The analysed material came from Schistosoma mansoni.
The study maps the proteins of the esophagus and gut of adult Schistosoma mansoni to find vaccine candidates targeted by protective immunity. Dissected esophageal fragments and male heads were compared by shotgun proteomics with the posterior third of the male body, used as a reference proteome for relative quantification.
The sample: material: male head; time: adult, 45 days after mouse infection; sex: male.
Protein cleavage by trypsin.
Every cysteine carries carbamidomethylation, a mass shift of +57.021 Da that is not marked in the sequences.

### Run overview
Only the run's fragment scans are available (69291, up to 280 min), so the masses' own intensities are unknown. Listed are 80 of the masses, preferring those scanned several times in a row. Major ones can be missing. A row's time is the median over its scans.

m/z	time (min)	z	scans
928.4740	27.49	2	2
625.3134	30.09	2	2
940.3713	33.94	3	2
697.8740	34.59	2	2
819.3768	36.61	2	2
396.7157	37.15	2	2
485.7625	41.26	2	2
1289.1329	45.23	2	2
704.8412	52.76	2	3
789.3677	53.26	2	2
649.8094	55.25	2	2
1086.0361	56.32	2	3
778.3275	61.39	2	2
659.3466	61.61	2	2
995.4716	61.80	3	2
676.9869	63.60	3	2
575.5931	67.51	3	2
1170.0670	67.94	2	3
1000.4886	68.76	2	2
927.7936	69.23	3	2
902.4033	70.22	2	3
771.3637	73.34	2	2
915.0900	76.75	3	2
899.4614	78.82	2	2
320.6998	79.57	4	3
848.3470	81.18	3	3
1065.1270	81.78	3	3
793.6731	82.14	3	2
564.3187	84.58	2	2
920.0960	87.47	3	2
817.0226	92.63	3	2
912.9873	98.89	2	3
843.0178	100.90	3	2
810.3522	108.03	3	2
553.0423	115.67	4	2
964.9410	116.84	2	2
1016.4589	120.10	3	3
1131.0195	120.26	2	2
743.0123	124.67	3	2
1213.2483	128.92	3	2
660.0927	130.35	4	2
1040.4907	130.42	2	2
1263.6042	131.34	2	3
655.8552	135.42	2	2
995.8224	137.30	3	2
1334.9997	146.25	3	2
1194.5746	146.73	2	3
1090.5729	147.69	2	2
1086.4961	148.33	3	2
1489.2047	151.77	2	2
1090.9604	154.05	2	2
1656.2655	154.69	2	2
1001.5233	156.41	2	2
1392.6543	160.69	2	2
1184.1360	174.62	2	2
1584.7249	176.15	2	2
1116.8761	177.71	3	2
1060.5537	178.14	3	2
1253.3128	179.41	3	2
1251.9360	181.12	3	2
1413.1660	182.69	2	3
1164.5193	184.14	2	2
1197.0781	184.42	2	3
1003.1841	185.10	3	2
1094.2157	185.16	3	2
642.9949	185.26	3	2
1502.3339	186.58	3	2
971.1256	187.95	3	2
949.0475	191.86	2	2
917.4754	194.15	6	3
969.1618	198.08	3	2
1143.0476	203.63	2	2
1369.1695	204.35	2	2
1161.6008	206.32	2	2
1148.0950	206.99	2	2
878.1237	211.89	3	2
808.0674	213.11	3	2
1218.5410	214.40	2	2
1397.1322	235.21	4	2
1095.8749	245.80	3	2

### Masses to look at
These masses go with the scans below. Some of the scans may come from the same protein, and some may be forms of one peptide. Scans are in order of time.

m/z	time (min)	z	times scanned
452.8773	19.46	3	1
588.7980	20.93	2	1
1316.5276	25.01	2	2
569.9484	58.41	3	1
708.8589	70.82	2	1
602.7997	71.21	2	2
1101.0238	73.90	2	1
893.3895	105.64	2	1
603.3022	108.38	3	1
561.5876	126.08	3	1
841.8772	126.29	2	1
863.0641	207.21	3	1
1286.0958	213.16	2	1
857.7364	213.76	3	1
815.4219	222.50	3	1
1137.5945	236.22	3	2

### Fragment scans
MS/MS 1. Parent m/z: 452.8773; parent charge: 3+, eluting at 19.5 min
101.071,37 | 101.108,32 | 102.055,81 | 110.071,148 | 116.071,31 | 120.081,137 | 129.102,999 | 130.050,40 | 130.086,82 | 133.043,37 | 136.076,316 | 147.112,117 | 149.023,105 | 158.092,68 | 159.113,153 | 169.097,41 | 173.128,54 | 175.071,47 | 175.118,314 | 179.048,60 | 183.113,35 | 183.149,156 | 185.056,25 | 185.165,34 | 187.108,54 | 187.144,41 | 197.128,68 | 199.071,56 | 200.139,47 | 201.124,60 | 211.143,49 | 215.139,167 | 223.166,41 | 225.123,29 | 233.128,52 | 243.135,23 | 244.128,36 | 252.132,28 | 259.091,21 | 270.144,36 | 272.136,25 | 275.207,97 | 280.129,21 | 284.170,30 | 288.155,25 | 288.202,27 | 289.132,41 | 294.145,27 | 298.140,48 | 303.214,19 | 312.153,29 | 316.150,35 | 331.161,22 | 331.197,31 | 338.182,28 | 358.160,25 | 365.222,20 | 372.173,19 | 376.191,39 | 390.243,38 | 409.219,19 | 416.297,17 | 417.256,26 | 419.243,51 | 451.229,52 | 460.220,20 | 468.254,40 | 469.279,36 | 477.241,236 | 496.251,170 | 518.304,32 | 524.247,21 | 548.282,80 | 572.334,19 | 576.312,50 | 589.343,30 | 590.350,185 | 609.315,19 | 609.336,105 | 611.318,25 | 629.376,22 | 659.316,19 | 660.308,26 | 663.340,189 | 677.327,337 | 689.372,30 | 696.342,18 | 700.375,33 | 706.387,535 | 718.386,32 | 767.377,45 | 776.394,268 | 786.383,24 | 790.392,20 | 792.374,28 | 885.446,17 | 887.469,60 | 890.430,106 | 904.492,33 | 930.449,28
Candidates: {"VDDPYANNPSHK": "90%"}
Annotated peaks:
101.108,imm K
110.071,imm H
129.102,y1-H2O
130.086,y1-NH3
136.076,imm Y
147.112,y1
187.108,a2
284.170,y2
451.229,y4-NH3
468.254,y4
696.342,y6
767.377,y7
930.449,y8
Looks chimeric with: AKPLSSFR (2+, m/z 453.26): y1 175.118, b2 200.139, y3 409.219, y4 496.251, y5 609.336, y6 706.387

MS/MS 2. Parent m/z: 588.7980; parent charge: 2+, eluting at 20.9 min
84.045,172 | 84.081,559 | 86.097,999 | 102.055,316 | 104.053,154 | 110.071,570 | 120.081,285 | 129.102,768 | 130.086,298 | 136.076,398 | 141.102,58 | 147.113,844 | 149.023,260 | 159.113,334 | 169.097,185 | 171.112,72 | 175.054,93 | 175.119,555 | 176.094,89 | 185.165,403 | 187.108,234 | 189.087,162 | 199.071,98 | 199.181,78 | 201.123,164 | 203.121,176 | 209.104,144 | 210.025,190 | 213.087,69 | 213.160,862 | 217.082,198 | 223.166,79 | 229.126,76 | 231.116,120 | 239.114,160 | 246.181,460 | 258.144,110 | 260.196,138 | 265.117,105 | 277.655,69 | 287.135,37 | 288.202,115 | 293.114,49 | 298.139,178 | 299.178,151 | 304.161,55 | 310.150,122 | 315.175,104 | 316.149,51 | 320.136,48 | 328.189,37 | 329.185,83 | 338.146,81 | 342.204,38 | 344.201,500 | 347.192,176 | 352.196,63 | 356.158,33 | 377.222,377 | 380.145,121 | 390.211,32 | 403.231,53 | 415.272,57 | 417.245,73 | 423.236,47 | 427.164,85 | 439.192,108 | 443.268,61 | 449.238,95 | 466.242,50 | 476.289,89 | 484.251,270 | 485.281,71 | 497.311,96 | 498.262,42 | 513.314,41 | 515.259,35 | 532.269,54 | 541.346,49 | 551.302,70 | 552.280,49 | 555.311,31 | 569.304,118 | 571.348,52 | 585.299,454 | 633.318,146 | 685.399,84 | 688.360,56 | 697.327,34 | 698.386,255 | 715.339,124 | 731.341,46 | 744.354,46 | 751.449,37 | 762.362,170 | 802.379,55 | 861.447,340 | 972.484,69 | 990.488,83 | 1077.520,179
Candidates: {"VSEYITHAEK": "99%"}
Annotated peaks:
84.045,imm E-H2O
84.081,imm K-NH3
86.097,imm L/I
102.055,imm E
110.071,imm H
129.102,y1-H2O
130.086,y1-NH3
136.076,imm Y
147.113,y1
159.113,a2
169.097,b2-H2O
187.108,b2
258.144,y2-H2O
298.139,b3-H2O
310.150,internal THA
316.149,b3
320.136,internal HAE-H2O
329.185,y3-H2O
338.146,internal HAE
347.192,y3
352.196,internal ITH
380.145,internal SEY
423.236,internal ITHA
439.192,internal THAE
466.242,y4-H2O
484.251,y4
515.259,internal YITH
585.299,y5
698.386,y6
861.447,y7
972.484,y8-H2O
990.488,y8
1077.520,y9

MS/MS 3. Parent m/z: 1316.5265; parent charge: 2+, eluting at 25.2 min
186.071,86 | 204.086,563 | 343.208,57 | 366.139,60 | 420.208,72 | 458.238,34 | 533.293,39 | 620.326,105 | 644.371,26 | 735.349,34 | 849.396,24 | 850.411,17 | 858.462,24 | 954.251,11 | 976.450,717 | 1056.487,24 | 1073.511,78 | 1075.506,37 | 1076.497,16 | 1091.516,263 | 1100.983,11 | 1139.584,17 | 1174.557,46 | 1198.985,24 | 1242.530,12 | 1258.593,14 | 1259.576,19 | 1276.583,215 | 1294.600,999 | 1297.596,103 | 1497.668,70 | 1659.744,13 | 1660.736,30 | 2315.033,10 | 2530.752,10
Candidates: {"ELN(+1540.53)DSLGSEK": "90%"}
Annotated peaks:
204.086,ox HexNAc
366.139,ox HexHexNAc
420.208,y4
533.293,y5
620.326,y6
735.349,y7
849.396,y8
1091.516,Y0
1294.600,Y1
1497.668,Y2
1659.744,Y3

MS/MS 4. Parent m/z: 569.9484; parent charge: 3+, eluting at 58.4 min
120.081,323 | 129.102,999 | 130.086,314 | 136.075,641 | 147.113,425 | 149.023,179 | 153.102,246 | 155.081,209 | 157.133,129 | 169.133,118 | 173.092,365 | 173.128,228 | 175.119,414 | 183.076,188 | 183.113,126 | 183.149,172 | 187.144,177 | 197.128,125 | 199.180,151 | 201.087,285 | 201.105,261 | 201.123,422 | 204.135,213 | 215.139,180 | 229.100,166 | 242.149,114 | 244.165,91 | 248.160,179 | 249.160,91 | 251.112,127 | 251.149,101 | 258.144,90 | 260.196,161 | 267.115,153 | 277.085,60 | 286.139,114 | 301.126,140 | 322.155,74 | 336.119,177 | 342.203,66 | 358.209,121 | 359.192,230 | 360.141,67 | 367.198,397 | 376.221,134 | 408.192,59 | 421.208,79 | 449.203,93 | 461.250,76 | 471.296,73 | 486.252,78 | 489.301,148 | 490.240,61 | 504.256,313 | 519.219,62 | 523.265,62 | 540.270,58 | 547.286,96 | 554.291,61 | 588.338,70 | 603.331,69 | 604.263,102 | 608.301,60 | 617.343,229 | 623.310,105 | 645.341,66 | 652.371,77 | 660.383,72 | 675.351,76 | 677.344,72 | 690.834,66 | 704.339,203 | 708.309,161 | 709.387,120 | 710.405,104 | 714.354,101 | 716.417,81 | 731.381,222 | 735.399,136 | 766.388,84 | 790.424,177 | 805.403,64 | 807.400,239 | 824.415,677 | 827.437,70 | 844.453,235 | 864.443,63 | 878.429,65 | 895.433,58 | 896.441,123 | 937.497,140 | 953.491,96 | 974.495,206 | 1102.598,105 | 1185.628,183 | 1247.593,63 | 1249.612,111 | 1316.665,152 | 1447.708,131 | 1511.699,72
Candidates: {"VPMMM(+15.99)KEEVLHYGK": "75%", "VPMM(+15.99)MKEEVLHYGK": "25%"}
Annotated peaks (first sequence):
129.102,y1-H2O
130.086,y1-NH3
136.075,imm Y
147.113,y1
169.133,a2
197.128,b2
204.135,y2
342.203,internal EVL
360.141,internal PMM
367.198,y3
486.252,internal KEEV
504.256,y4
617.343,y5
690.834,y11^2
716.417,y6
827.437,y7-H2O
974.495,y8
1102.598,y9
1185.628,y10-CH4SO
1249.612,y10
1316.665,y11-CH4SO
1447.708,y12-CH4SO
1511.699,y12
Looks chimeric with: EALDGYLQTK (2+, m/z 569.29): b2 201.087, y2 248.160, y3 376.221, y4 489.301, y5 652.371, y6 709.387, y7 824.415, y8 937.497

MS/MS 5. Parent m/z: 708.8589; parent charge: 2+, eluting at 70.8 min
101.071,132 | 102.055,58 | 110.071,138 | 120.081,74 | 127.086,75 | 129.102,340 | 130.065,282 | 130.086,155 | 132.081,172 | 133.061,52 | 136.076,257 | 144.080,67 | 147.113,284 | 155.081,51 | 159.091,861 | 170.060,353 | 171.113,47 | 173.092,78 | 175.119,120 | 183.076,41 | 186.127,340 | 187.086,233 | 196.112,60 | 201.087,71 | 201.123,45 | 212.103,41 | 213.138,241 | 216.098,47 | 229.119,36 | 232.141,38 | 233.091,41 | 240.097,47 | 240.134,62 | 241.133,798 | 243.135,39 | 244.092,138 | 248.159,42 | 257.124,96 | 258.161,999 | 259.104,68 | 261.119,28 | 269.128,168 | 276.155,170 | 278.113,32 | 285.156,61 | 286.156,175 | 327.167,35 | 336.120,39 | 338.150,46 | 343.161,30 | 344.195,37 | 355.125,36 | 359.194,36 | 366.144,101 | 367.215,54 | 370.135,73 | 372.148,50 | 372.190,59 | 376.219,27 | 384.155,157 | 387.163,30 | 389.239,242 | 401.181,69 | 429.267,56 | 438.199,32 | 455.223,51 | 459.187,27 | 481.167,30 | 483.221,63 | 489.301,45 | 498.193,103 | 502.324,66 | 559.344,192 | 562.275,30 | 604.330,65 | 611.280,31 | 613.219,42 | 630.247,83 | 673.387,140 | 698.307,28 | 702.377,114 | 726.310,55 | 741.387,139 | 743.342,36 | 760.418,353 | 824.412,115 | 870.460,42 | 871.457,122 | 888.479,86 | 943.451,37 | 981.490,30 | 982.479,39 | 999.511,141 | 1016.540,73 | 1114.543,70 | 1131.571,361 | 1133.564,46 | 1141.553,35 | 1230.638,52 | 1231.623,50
Candidates: {"WVDQQSNGLLEK": "99%"}
Annotated peaks:
101.071,imm Q
102.055,imm E
129.102,y1-H2O
130.086,y1-NH3
147.113,y1
159.091,imm W
258.161,a2
259.104,internal SNG
276.155,y2
285.156,internal NGL
286.156,b2
343.161,internal VDQ
372.148,internal DQQ
372.190,internal SNGL
387.163,internal QSNG
389.239,y3
401.181,b3
459.187,internal DQQS
502.324,y4
559.344,y5
673.387,y6
726.310,b6-H2O
760.418,y7
870.460,y8-H2O
871.457,y8-NH3
888.479,y8
999.511,y9-NH3
1016.540,y9
1114.543,y10-NH3
1131.571,y10
1141.553,b10
1230.638,y11

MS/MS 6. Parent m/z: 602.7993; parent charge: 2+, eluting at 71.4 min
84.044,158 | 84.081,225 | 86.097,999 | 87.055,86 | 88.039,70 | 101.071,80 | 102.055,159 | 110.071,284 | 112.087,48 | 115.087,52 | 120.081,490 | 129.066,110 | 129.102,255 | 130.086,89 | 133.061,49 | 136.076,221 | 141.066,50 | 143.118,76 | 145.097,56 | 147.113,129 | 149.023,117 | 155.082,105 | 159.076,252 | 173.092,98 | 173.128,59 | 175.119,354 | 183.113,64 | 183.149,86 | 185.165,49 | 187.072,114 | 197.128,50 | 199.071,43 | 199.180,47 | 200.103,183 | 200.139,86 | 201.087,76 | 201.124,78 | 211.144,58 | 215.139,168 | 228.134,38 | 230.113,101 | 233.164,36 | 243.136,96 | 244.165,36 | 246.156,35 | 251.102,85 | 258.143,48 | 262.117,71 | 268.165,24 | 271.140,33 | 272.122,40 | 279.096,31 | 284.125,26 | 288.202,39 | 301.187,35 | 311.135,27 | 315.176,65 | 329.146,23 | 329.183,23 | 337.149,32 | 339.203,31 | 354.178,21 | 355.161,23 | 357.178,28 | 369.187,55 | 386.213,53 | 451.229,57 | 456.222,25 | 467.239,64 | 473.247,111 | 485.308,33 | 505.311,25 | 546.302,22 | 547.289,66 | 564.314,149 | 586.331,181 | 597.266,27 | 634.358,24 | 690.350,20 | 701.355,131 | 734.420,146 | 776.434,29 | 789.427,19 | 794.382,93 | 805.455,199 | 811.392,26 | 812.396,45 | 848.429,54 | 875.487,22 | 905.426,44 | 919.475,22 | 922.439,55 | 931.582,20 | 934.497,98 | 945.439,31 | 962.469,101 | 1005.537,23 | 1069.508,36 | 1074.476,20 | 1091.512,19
Candidates: {"IENFDISPNR": "99%"}
Annotated peaks:
84.044,imm E-H2O
86.097,imm L/I
87.055,imm N
88.039,imm D
102.055,imm E
112.087,imm R-NH3
120.081,imm F
175.119,y1
215.139,a2
243.136,b2
329.183,a3
357.178,b3
369.187,y3-NH3
386.213,y3
456.222,y4-NH3
473.247,y4
586.331,y5
701.355,y6
848.429,y7
945.439,y8-NH3
962.469,y8
1074.476,y9-NH3
1091.512,y9

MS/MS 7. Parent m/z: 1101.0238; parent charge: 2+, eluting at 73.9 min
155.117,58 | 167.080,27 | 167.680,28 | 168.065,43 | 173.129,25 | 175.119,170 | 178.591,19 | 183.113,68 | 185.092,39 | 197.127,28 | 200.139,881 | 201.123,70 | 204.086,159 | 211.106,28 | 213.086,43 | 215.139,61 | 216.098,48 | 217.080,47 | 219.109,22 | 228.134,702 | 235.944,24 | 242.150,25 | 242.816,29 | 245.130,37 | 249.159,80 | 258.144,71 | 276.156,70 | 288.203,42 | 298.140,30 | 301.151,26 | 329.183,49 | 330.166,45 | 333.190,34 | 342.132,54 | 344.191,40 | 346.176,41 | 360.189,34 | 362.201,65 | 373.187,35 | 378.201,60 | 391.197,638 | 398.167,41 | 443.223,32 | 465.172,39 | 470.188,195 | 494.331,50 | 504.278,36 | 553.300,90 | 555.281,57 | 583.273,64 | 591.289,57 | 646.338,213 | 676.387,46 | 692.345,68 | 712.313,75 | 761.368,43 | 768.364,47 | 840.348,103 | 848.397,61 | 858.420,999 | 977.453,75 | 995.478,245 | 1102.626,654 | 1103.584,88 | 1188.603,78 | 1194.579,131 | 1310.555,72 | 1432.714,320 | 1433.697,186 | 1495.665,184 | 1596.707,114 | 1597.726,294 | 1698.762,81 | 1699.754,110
Candidates: {"NIYLTTGEDAQHPDEQIEK": "99%"}
Annotated peaks:
185.092,internal PD-CO
197.127,internal LT-H2O
200.139,a2
211.106,b2-NH3
213.086,internal PD
215.139,internal LT
228.134,b2
242.150,internal QI
258.144,y2-H2O
276.156,y2
360.189,internal YLT-H2O
373.187,b3-H2O
378.201,internal YLT
391.197,b3
470.188,internal PDEQ
504.278,b4
583.273,internal PDEQI
646.338,y5
712.313,internal PDEQIE
761.368,y6
858.420,y7
995.478,y8
1194.579,y10
1495.665,y13
1596.707,y14

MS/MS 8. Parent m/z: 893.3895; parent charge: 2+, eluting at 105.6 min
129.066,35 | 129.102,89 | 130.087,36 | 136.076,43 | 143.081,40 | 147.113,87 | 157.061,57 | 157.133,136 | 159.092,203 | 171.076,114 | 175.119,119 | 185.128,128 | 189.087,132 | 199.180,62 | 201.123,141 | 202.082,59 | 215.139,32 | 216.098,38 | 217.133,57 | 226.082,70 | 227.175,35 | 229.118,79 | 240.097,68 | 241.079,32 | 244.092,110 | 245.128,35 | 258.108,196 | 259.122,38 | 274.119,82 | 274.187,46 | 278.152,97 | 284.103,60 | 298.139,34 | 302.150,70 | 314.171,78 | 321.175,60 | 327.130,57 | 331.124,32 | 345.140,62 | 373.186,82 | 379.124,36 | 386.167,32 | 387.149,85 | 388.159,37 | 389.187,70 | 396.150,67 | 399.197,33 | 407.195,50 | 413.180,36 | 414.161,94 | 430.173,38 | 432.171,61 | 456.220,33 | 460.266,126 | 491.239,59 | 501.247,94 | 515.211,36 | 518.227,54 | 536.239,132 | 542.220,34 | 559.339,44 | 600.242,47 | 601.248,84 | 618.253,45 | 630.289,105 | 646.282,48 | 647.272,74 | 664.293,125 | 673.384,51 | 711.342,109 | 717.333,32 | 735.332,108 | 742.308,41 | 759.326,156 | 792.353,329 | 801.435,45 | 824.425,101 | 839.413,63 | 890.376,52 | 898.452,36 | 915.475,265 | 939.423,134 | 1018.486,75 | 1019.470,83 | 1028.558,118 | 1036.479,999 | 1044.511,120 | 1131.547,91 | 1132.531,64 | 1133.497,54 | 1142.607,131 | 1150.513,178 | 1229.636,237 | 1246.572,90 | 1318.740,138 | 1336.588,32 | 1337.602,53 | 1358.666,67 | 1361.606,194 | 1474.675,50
Candidates: {"STSSSWNPFGAQEEMK": "99%"}
Annotated peaks:
129.066,internal GA
129.102,y1-H2O
130.087,y1-NH3
147.113,y1
159.092,imm W
171.076,b2-H2O
189.087,b2
217.133,internal PF-CO
245.128,internal PF
258.108,b3-H2O
274.119,internal SW
278.152,y2
302.150,internal PFG
345.140,b4-H2O
373.186,internal PFGA
386.167,internal GAQE
387.149,internal QEE
388.159,internal SWN
389.187,y3-H2O
407.195,y3
432.171,b5-H2O
501.247,internal PFGAQ
518.227,y4-H2O
536.239,y4
618.253,b6-H2O
630.289,internal PFGAQE
646.282,y5-H2O
647.272,y5-NH3
664.293,y5
735.332,y6
792.353,y7
939.423,y8
1036.479,y9
1133.497,y10-NH3
1150.513,y10
1336.588,y11

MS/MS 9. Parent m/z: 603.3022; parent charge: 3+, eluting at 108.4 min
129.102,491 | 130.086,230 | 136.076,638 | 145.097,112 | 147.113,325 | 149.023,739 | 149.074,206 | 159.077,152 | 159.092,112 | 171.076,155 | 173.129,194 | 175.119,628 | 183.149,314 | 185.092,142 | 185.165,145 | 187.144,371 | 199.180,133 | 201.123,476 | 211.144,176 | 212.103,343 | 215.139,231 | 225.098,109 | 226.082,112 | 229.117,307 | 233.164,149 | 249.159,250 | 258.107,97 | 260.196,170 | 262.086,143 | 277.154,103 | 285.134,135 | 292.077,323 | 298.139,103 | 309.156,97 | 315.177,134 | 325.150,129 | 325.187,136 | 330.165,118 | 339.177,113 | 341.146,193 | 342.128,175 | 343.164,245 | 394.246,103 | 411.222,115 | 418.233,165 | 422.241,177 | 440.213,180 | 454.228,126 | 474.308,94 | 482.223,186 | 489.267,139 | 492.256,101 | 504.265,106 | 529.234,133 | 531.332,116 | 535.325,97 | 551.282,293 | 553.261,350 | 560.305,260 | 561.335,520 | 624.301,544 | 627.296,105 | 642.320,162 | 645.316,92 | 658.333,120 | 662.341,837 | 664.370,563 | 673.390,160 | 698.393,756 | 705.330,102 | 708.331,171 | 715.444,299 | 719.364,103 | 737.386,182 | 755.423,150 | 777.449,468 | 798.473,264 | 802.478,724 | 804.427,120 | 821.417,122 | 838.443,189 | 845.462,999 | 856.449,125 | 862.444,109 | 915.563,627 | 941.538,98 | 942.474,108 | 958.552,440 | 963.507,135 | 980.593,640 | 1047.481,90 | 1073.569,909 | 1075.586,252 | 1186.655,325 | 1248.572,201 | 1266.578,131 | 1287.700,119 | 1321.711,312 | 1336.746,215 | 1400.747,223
Candidates: {"TCSATTIDIFHSSIVR": "99%"}
Annotated peaks:
175.119,y1
262.086,b2
330.165,internal TID
474.308,y4
489.267,internal IDIF
561.335,y5
698.393,y6
845.462,y7
958.552,y8
1073.569,y9
1186.655,y10
1287.700,y11

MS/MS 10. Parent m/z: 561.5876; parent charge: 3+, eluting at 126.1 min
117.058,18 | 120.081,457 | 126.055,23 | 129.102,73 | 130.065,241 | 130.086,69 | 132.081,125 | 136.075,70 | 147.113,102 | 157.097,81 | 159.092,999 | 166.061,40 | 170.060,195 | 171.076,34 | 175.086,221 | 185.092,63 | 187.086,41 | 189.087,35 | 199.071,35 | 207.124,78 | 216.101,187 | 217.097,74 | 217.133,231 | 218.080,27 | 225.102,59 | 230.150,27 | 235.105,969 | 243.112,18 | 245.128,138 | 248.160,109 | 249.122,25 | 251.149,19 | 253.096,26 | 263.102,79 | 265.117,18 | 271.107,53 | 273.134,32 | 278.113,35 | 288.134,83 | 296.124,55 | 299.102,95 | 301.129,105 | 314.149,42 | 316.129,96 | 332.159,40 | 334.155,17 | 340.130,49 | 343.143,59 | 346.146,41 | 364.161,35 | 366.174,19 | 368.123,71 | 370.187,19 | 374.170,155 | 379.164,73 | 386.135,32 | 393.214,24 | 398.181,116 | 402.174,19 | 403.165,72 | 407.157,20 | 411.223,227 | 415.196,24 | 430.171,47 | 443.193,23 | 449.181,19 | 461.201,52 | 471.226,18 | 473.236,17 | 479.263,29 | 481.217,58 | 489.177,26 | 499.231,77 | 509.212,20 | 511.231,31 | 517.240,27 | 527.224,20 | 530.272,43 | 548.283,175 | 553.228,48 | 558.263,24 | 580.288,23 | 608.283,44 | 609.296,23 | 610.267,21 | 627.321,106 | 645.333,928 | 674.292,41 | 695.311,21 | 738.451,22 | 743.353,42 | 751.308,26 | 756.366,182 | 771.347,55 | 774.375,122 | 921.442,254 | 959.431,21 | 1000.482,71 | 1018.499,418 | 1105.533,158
Candidates: {"DFWESPFEPHYTK": "99%"}
Annotated peaks:
120.081,imm F
129.102,y1-H2O
130.086,y1-NH3
136.075,imm Y
147.113,y1
157.097,internal SP-CO
159.092,imm W
185.092,internal SP
217.133,internal PF-CO
230.150,y2-H2O
235.105,a2
245.128,internal PF
248.160,y2
263.102,b2
265.117,internal YT
273.134,internal HY-CO
288.134,internal WE-CO
301.129,internal HY
314.149,internal SPF-H2O
316.129,internal WE
332.159,internal SPF
334.155,internal FW
364.161,internal EPH
374.170,internal PFE
393.214,y3-H2O
398.181,internal PHY
402.174,internal HYT
411.223,y3
449.181,b3
461.201,internal ESPF
471.226,internal PFEP
499.231,internal PHYT
511.231,internal FEPH
527.224,internal EPHY
530.272,y4-H2O
548.283,y4
608.283,internal PFEPH
627.321,y5-H2O
645.333,y5
756.366,y6-H2O
771.347,internal PFEPHY
774.375,y6
921.442,y7
1000.482,y8-H2O
1018.499,y8
1105.533,y9

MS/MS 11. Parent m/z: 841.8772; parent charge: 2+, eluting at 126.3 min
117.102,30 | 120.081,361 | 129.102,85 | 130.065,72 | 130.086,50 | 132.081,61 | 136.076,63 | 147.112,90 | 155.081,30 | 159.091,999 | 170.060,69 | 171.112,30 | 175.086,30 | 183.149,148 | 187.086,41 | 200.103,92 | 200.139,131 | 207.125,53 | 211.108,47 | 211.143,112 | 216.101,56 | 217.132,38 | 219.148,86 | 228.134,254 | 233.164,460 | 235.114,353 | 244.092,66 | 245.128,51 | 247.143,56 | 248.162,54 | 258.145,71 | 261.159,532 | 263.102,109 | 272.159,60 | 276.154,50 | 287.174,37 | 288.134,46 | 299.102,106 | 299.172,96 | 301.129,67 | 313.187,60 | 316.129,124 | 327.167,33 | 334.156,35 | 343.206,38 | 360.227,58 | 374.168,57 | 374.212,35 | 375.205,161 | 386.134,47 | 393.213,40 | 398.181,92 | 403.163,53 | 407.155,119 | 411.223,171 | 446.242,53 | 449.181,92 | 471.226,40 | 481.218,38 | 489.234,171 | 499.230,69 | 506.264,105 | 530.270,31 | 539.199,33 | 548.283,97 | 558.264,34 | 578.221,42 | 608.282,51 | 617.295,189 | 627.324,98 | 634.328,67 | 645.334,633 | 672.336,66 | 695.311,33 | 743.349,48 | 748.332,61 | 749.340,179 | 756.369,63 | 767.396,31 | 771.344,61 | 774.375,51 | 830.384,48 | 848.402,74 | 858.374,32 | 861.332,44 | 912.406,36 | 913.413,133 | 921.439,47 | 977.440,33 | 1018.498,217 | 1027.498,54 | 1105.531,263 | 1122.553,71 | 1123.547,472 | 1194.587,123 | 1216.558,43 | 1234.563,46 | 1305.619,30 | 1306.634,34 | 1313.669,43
The same neutral mass as scan 10, at another charge and at about the same time. The peaks in common include scan 10's y2, y3, y4, y5, y6, y7, y8 and y9.
Candidates: {"DFWESPFEPHYTK": "99%"}
Annotated peaks:
120.081,imm F
129.102,y1-H2O
130.086,y1-NH3
136.076,imm Y
147.112,y1
159.091,imm W
248.162,y2
263.102,b2
374.168,internal PFE
393.213,y3-H2O
398.181,internal PHY
403.163,internal WES
411.223,y3
449.181,b3
471.226,internal PFEP
499.230,internal PHYT
530.270,y4-H2O
548.283,y4
578.221,b4
608.282,internal PFEPH
627.324,y5-H2O
645.334,y5
756.369,y6-H2O
771.344,internal PFEPHY
774.375,y6
921.439,y7
1018.498,y8
1105.531,y9
1216.558,y10-H2O
1234.563,y10
Looks chimeric with: IFVQAPIYDQMVEK (2+, m/z 840.94): b2 261.159, y2 276.154, b3 360.227, y4 506.264, y7 912.406, y9 1122.553

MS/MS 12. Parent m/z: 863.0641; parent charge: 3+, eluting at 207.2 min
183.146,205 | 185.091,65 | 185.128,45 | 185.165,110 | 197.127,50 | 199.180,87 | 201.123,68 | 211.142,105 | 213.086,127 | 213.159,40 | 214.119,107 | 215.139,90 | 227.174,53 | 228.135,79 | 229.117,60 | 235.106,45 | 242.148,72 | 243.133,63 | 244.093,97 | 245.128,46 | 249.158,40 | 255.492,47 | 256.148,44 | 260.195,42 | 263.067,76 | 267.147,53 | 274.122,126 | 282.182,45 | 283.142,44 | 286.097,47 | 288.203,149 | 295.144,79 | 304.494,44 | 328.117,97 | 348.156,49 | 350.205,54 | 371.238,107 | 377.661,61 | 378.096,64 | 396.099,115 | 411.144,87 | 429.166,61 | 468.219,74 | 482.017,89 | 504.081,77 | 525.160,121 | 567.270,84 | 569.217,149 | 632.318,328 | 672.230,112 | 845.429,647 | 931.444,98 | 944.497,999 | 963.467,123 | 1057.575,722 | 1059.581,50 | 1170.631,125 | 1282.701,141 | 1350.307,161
Candidates: {"FFM(+15.99)DDIPDDTGM(+15.99)ILVNVFYFR": "90%"}
Annotated peaks:
185.091,internal PD-CO
185.165,internal LV-CO
199.180,internal IL-CO
201.123,internal DI-CO
211.142,internal IP
213.086,internal PD
213.159,internal LV
214.119,internal VN
227.174,internal IL
229.117,internal DI
243.133,y3^2
263.067,internal M(+15.99)D
267.147,a2
295.144,b2
378.096,internal M(+15.99)DD
468.219,y3-NH3
525.160,internal FM(+15.99)DD
632.318,y4
672.230,b5
845.429,y6
944.497,y7
1057.575,y8

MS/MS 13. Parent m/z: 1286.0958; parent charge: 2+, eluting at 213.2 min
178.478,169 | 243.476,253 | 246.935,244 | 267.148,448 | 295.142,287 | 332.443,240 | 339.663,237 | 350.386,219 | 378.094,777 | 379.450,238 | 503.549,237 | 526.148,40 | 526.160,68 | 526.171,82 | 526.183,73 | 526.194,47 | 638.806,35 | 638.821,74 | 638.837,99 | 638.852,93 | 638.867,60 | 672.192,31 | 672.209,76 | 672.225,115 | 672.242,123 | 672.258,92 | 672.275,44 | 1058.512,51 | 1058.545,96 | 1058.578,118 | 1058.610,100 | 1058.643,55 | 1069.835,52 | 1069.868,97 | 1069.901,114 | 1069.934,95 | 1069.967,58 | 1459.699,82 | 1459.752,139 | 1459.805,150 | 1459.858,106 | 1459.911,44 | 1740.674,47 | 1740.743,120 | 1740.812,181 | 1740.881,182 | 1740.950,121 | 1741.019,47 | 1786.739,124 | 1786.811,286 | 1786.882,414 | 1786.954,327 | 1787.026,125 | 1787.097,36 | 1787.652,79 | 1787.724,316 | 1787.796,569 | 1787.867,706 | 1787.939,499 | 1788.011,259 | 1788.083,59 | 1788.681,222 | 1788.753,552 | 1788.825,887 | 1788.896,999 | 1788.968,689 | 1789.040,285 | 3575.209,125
Candidates: {"FFM(+15.99)DDIPDDTGMILVNVFYFR": "60%"}
Annotated peaks:
267.148,a2
295.142,b2
672.225,b5
1459.752,y12
1786.882,y15

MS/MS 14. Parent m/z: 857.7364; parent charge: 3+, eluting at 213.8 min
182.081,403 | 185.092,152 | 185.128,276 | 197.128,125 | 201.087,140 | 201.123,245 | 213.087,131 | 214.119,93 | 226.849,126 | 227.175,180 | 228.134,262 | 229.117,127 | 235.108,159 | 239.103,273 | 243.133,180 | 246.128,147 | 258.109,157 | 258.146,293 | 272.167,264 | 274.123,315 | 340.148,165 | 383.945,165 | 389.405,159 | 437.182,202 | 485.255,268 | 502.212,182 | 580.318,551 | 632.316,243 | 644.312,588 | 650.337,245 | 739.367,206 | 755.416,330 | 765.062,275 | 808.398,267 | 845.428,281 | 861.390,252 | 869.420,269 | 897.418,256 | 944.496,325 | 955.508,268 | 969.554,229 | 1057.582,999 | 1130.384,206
Candidates: {"FFM(+15.99)DDIPDDTGMILVNVFYFR": "45%", "FFMDDIPDDTGM(+15.99)ILVNVFYFR": "45%"}
Annotated peaks (first sequence):
243.133,y3^2
485.255,y3
632.316,y4
845.428,y6
944.496,y7
1057.582,y8

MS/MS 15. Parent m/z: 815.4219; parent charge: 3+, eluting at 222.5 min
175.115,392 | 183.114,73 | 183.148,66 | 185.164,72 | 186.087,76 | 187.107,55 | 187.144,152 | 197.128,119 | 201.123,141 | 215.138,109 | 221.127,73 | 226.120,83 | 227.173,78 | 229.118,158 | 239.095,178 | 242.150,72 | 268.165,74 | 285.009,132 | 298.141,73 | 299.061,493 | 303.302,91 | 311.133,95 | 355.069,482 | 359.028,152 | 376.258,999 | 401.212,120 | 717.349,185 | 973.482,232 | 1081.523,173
Candidates: unassigned

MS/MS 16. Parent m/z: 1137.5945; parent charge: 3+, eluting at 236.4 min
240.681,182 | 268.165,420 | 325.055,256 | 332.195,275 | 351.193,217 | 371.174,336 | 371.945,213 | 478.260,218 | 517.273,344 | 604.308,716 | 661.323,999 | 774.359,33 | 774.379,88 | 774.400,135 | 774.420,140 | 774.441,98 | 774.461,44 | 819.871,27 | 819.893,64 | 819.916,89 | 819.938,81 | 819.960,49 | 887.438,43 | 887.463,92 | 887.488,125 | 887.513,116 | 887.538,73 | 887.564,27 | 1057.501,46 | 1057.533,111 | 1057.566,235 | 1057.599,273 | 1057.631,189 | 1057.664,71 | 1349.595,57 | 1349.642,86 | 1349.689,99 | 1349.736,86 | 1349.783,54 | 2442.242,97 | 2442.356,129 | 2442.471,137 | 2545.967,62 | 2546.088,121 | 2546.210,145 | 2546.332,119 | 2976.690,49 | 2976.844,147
Candidates: {"STVEFGQDNFLTCPLGILFTLGILLGSGGAQGK": "60%"}
Annotated peaks:
268.165,internal PLG
332.195,y3
371.174,internal CPL
517.273,y6
604.308,y7
661.323,y8
774.420,y9
887.488,y10
1057.599,y12

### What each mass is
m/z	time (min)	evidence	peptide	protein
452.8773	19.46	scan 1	VDDPYANNPSHK	Serpin, putative (G4LYU6)
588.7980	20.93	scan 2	VSEYITHAEK	MIT domain-containing protein (A0A3Q0KEX9)
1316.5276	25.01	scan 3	ELN(+1540.53)DSLGSEK	Serpin, putative (G4LYU6)
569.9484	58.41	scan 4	VPMMM(+15.99)KEEVLHYGK (site uncertain)	Serpin, putative (G4LYU6)
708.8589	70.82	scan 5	WVDQQSNGLLEK	Serpin, putative (G4LYU6)
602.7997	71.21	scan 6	IENFDISPNR	Serpin, putative (G4LYU6)
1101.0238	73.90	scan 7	NIYLTTGEDAQHPDEQIEK	MIT domain-containing protein (A0A3Q0KEX9)
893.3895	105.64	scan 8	STSSSWNPFGAQEEMK	Serpin, putative (G4LYU6)
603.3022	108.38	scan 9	TCSATTIDIFHSSIVR	MIT domain-containing protein (A0A3Q0KEX9)
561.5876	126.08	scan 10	DFWESPFEPHYTK	Serpin, putative (G4LYU6)
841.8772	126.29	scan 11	DFWESPFEPHYTK	Serpin, putative (G4LYU6)
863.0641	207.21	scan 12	FFM(+15.99)DDIPDDTGM(+15.99)ILVNVFYFR	Serpin, putative (G4LYU6)
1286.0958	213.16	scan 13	FFM(+15.99)DDIPDDTGMILVNVFYFR (uncertain)	Serpin, putative (G4LYU6), if the peptide is right
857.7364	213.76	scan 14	FFM(+15.99)DDIPDDTGMILVNVFYFR (site uncertain)	Serpin, putative (G4LYU6)
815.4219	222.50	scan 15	not assigned	-
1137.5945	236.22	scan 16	STVEFGQDNFLTCPLGILFTLGILLGSGGAQGK (uncertain)	Serpin, putative (G4LYU6), if the peptide is right

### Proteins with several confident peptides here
- Scans 1, 3, 4, 5, 6, 8, 10, 11, 12 and 14: 8 peptides of Serpin, putative (G4LYU6). These scans cover residues 9-20, 75-90, 95-104, 163-218 and 222-235 of its 406 residues. Scans 13 and 16 may belong here too.
- Scans 2, 7 and 9: 3 peptides of MIT domain-containing protein (A0A3Q0KEX9). These scans cover residues 63-72, 149-167 and 231-246 of its 249 residues.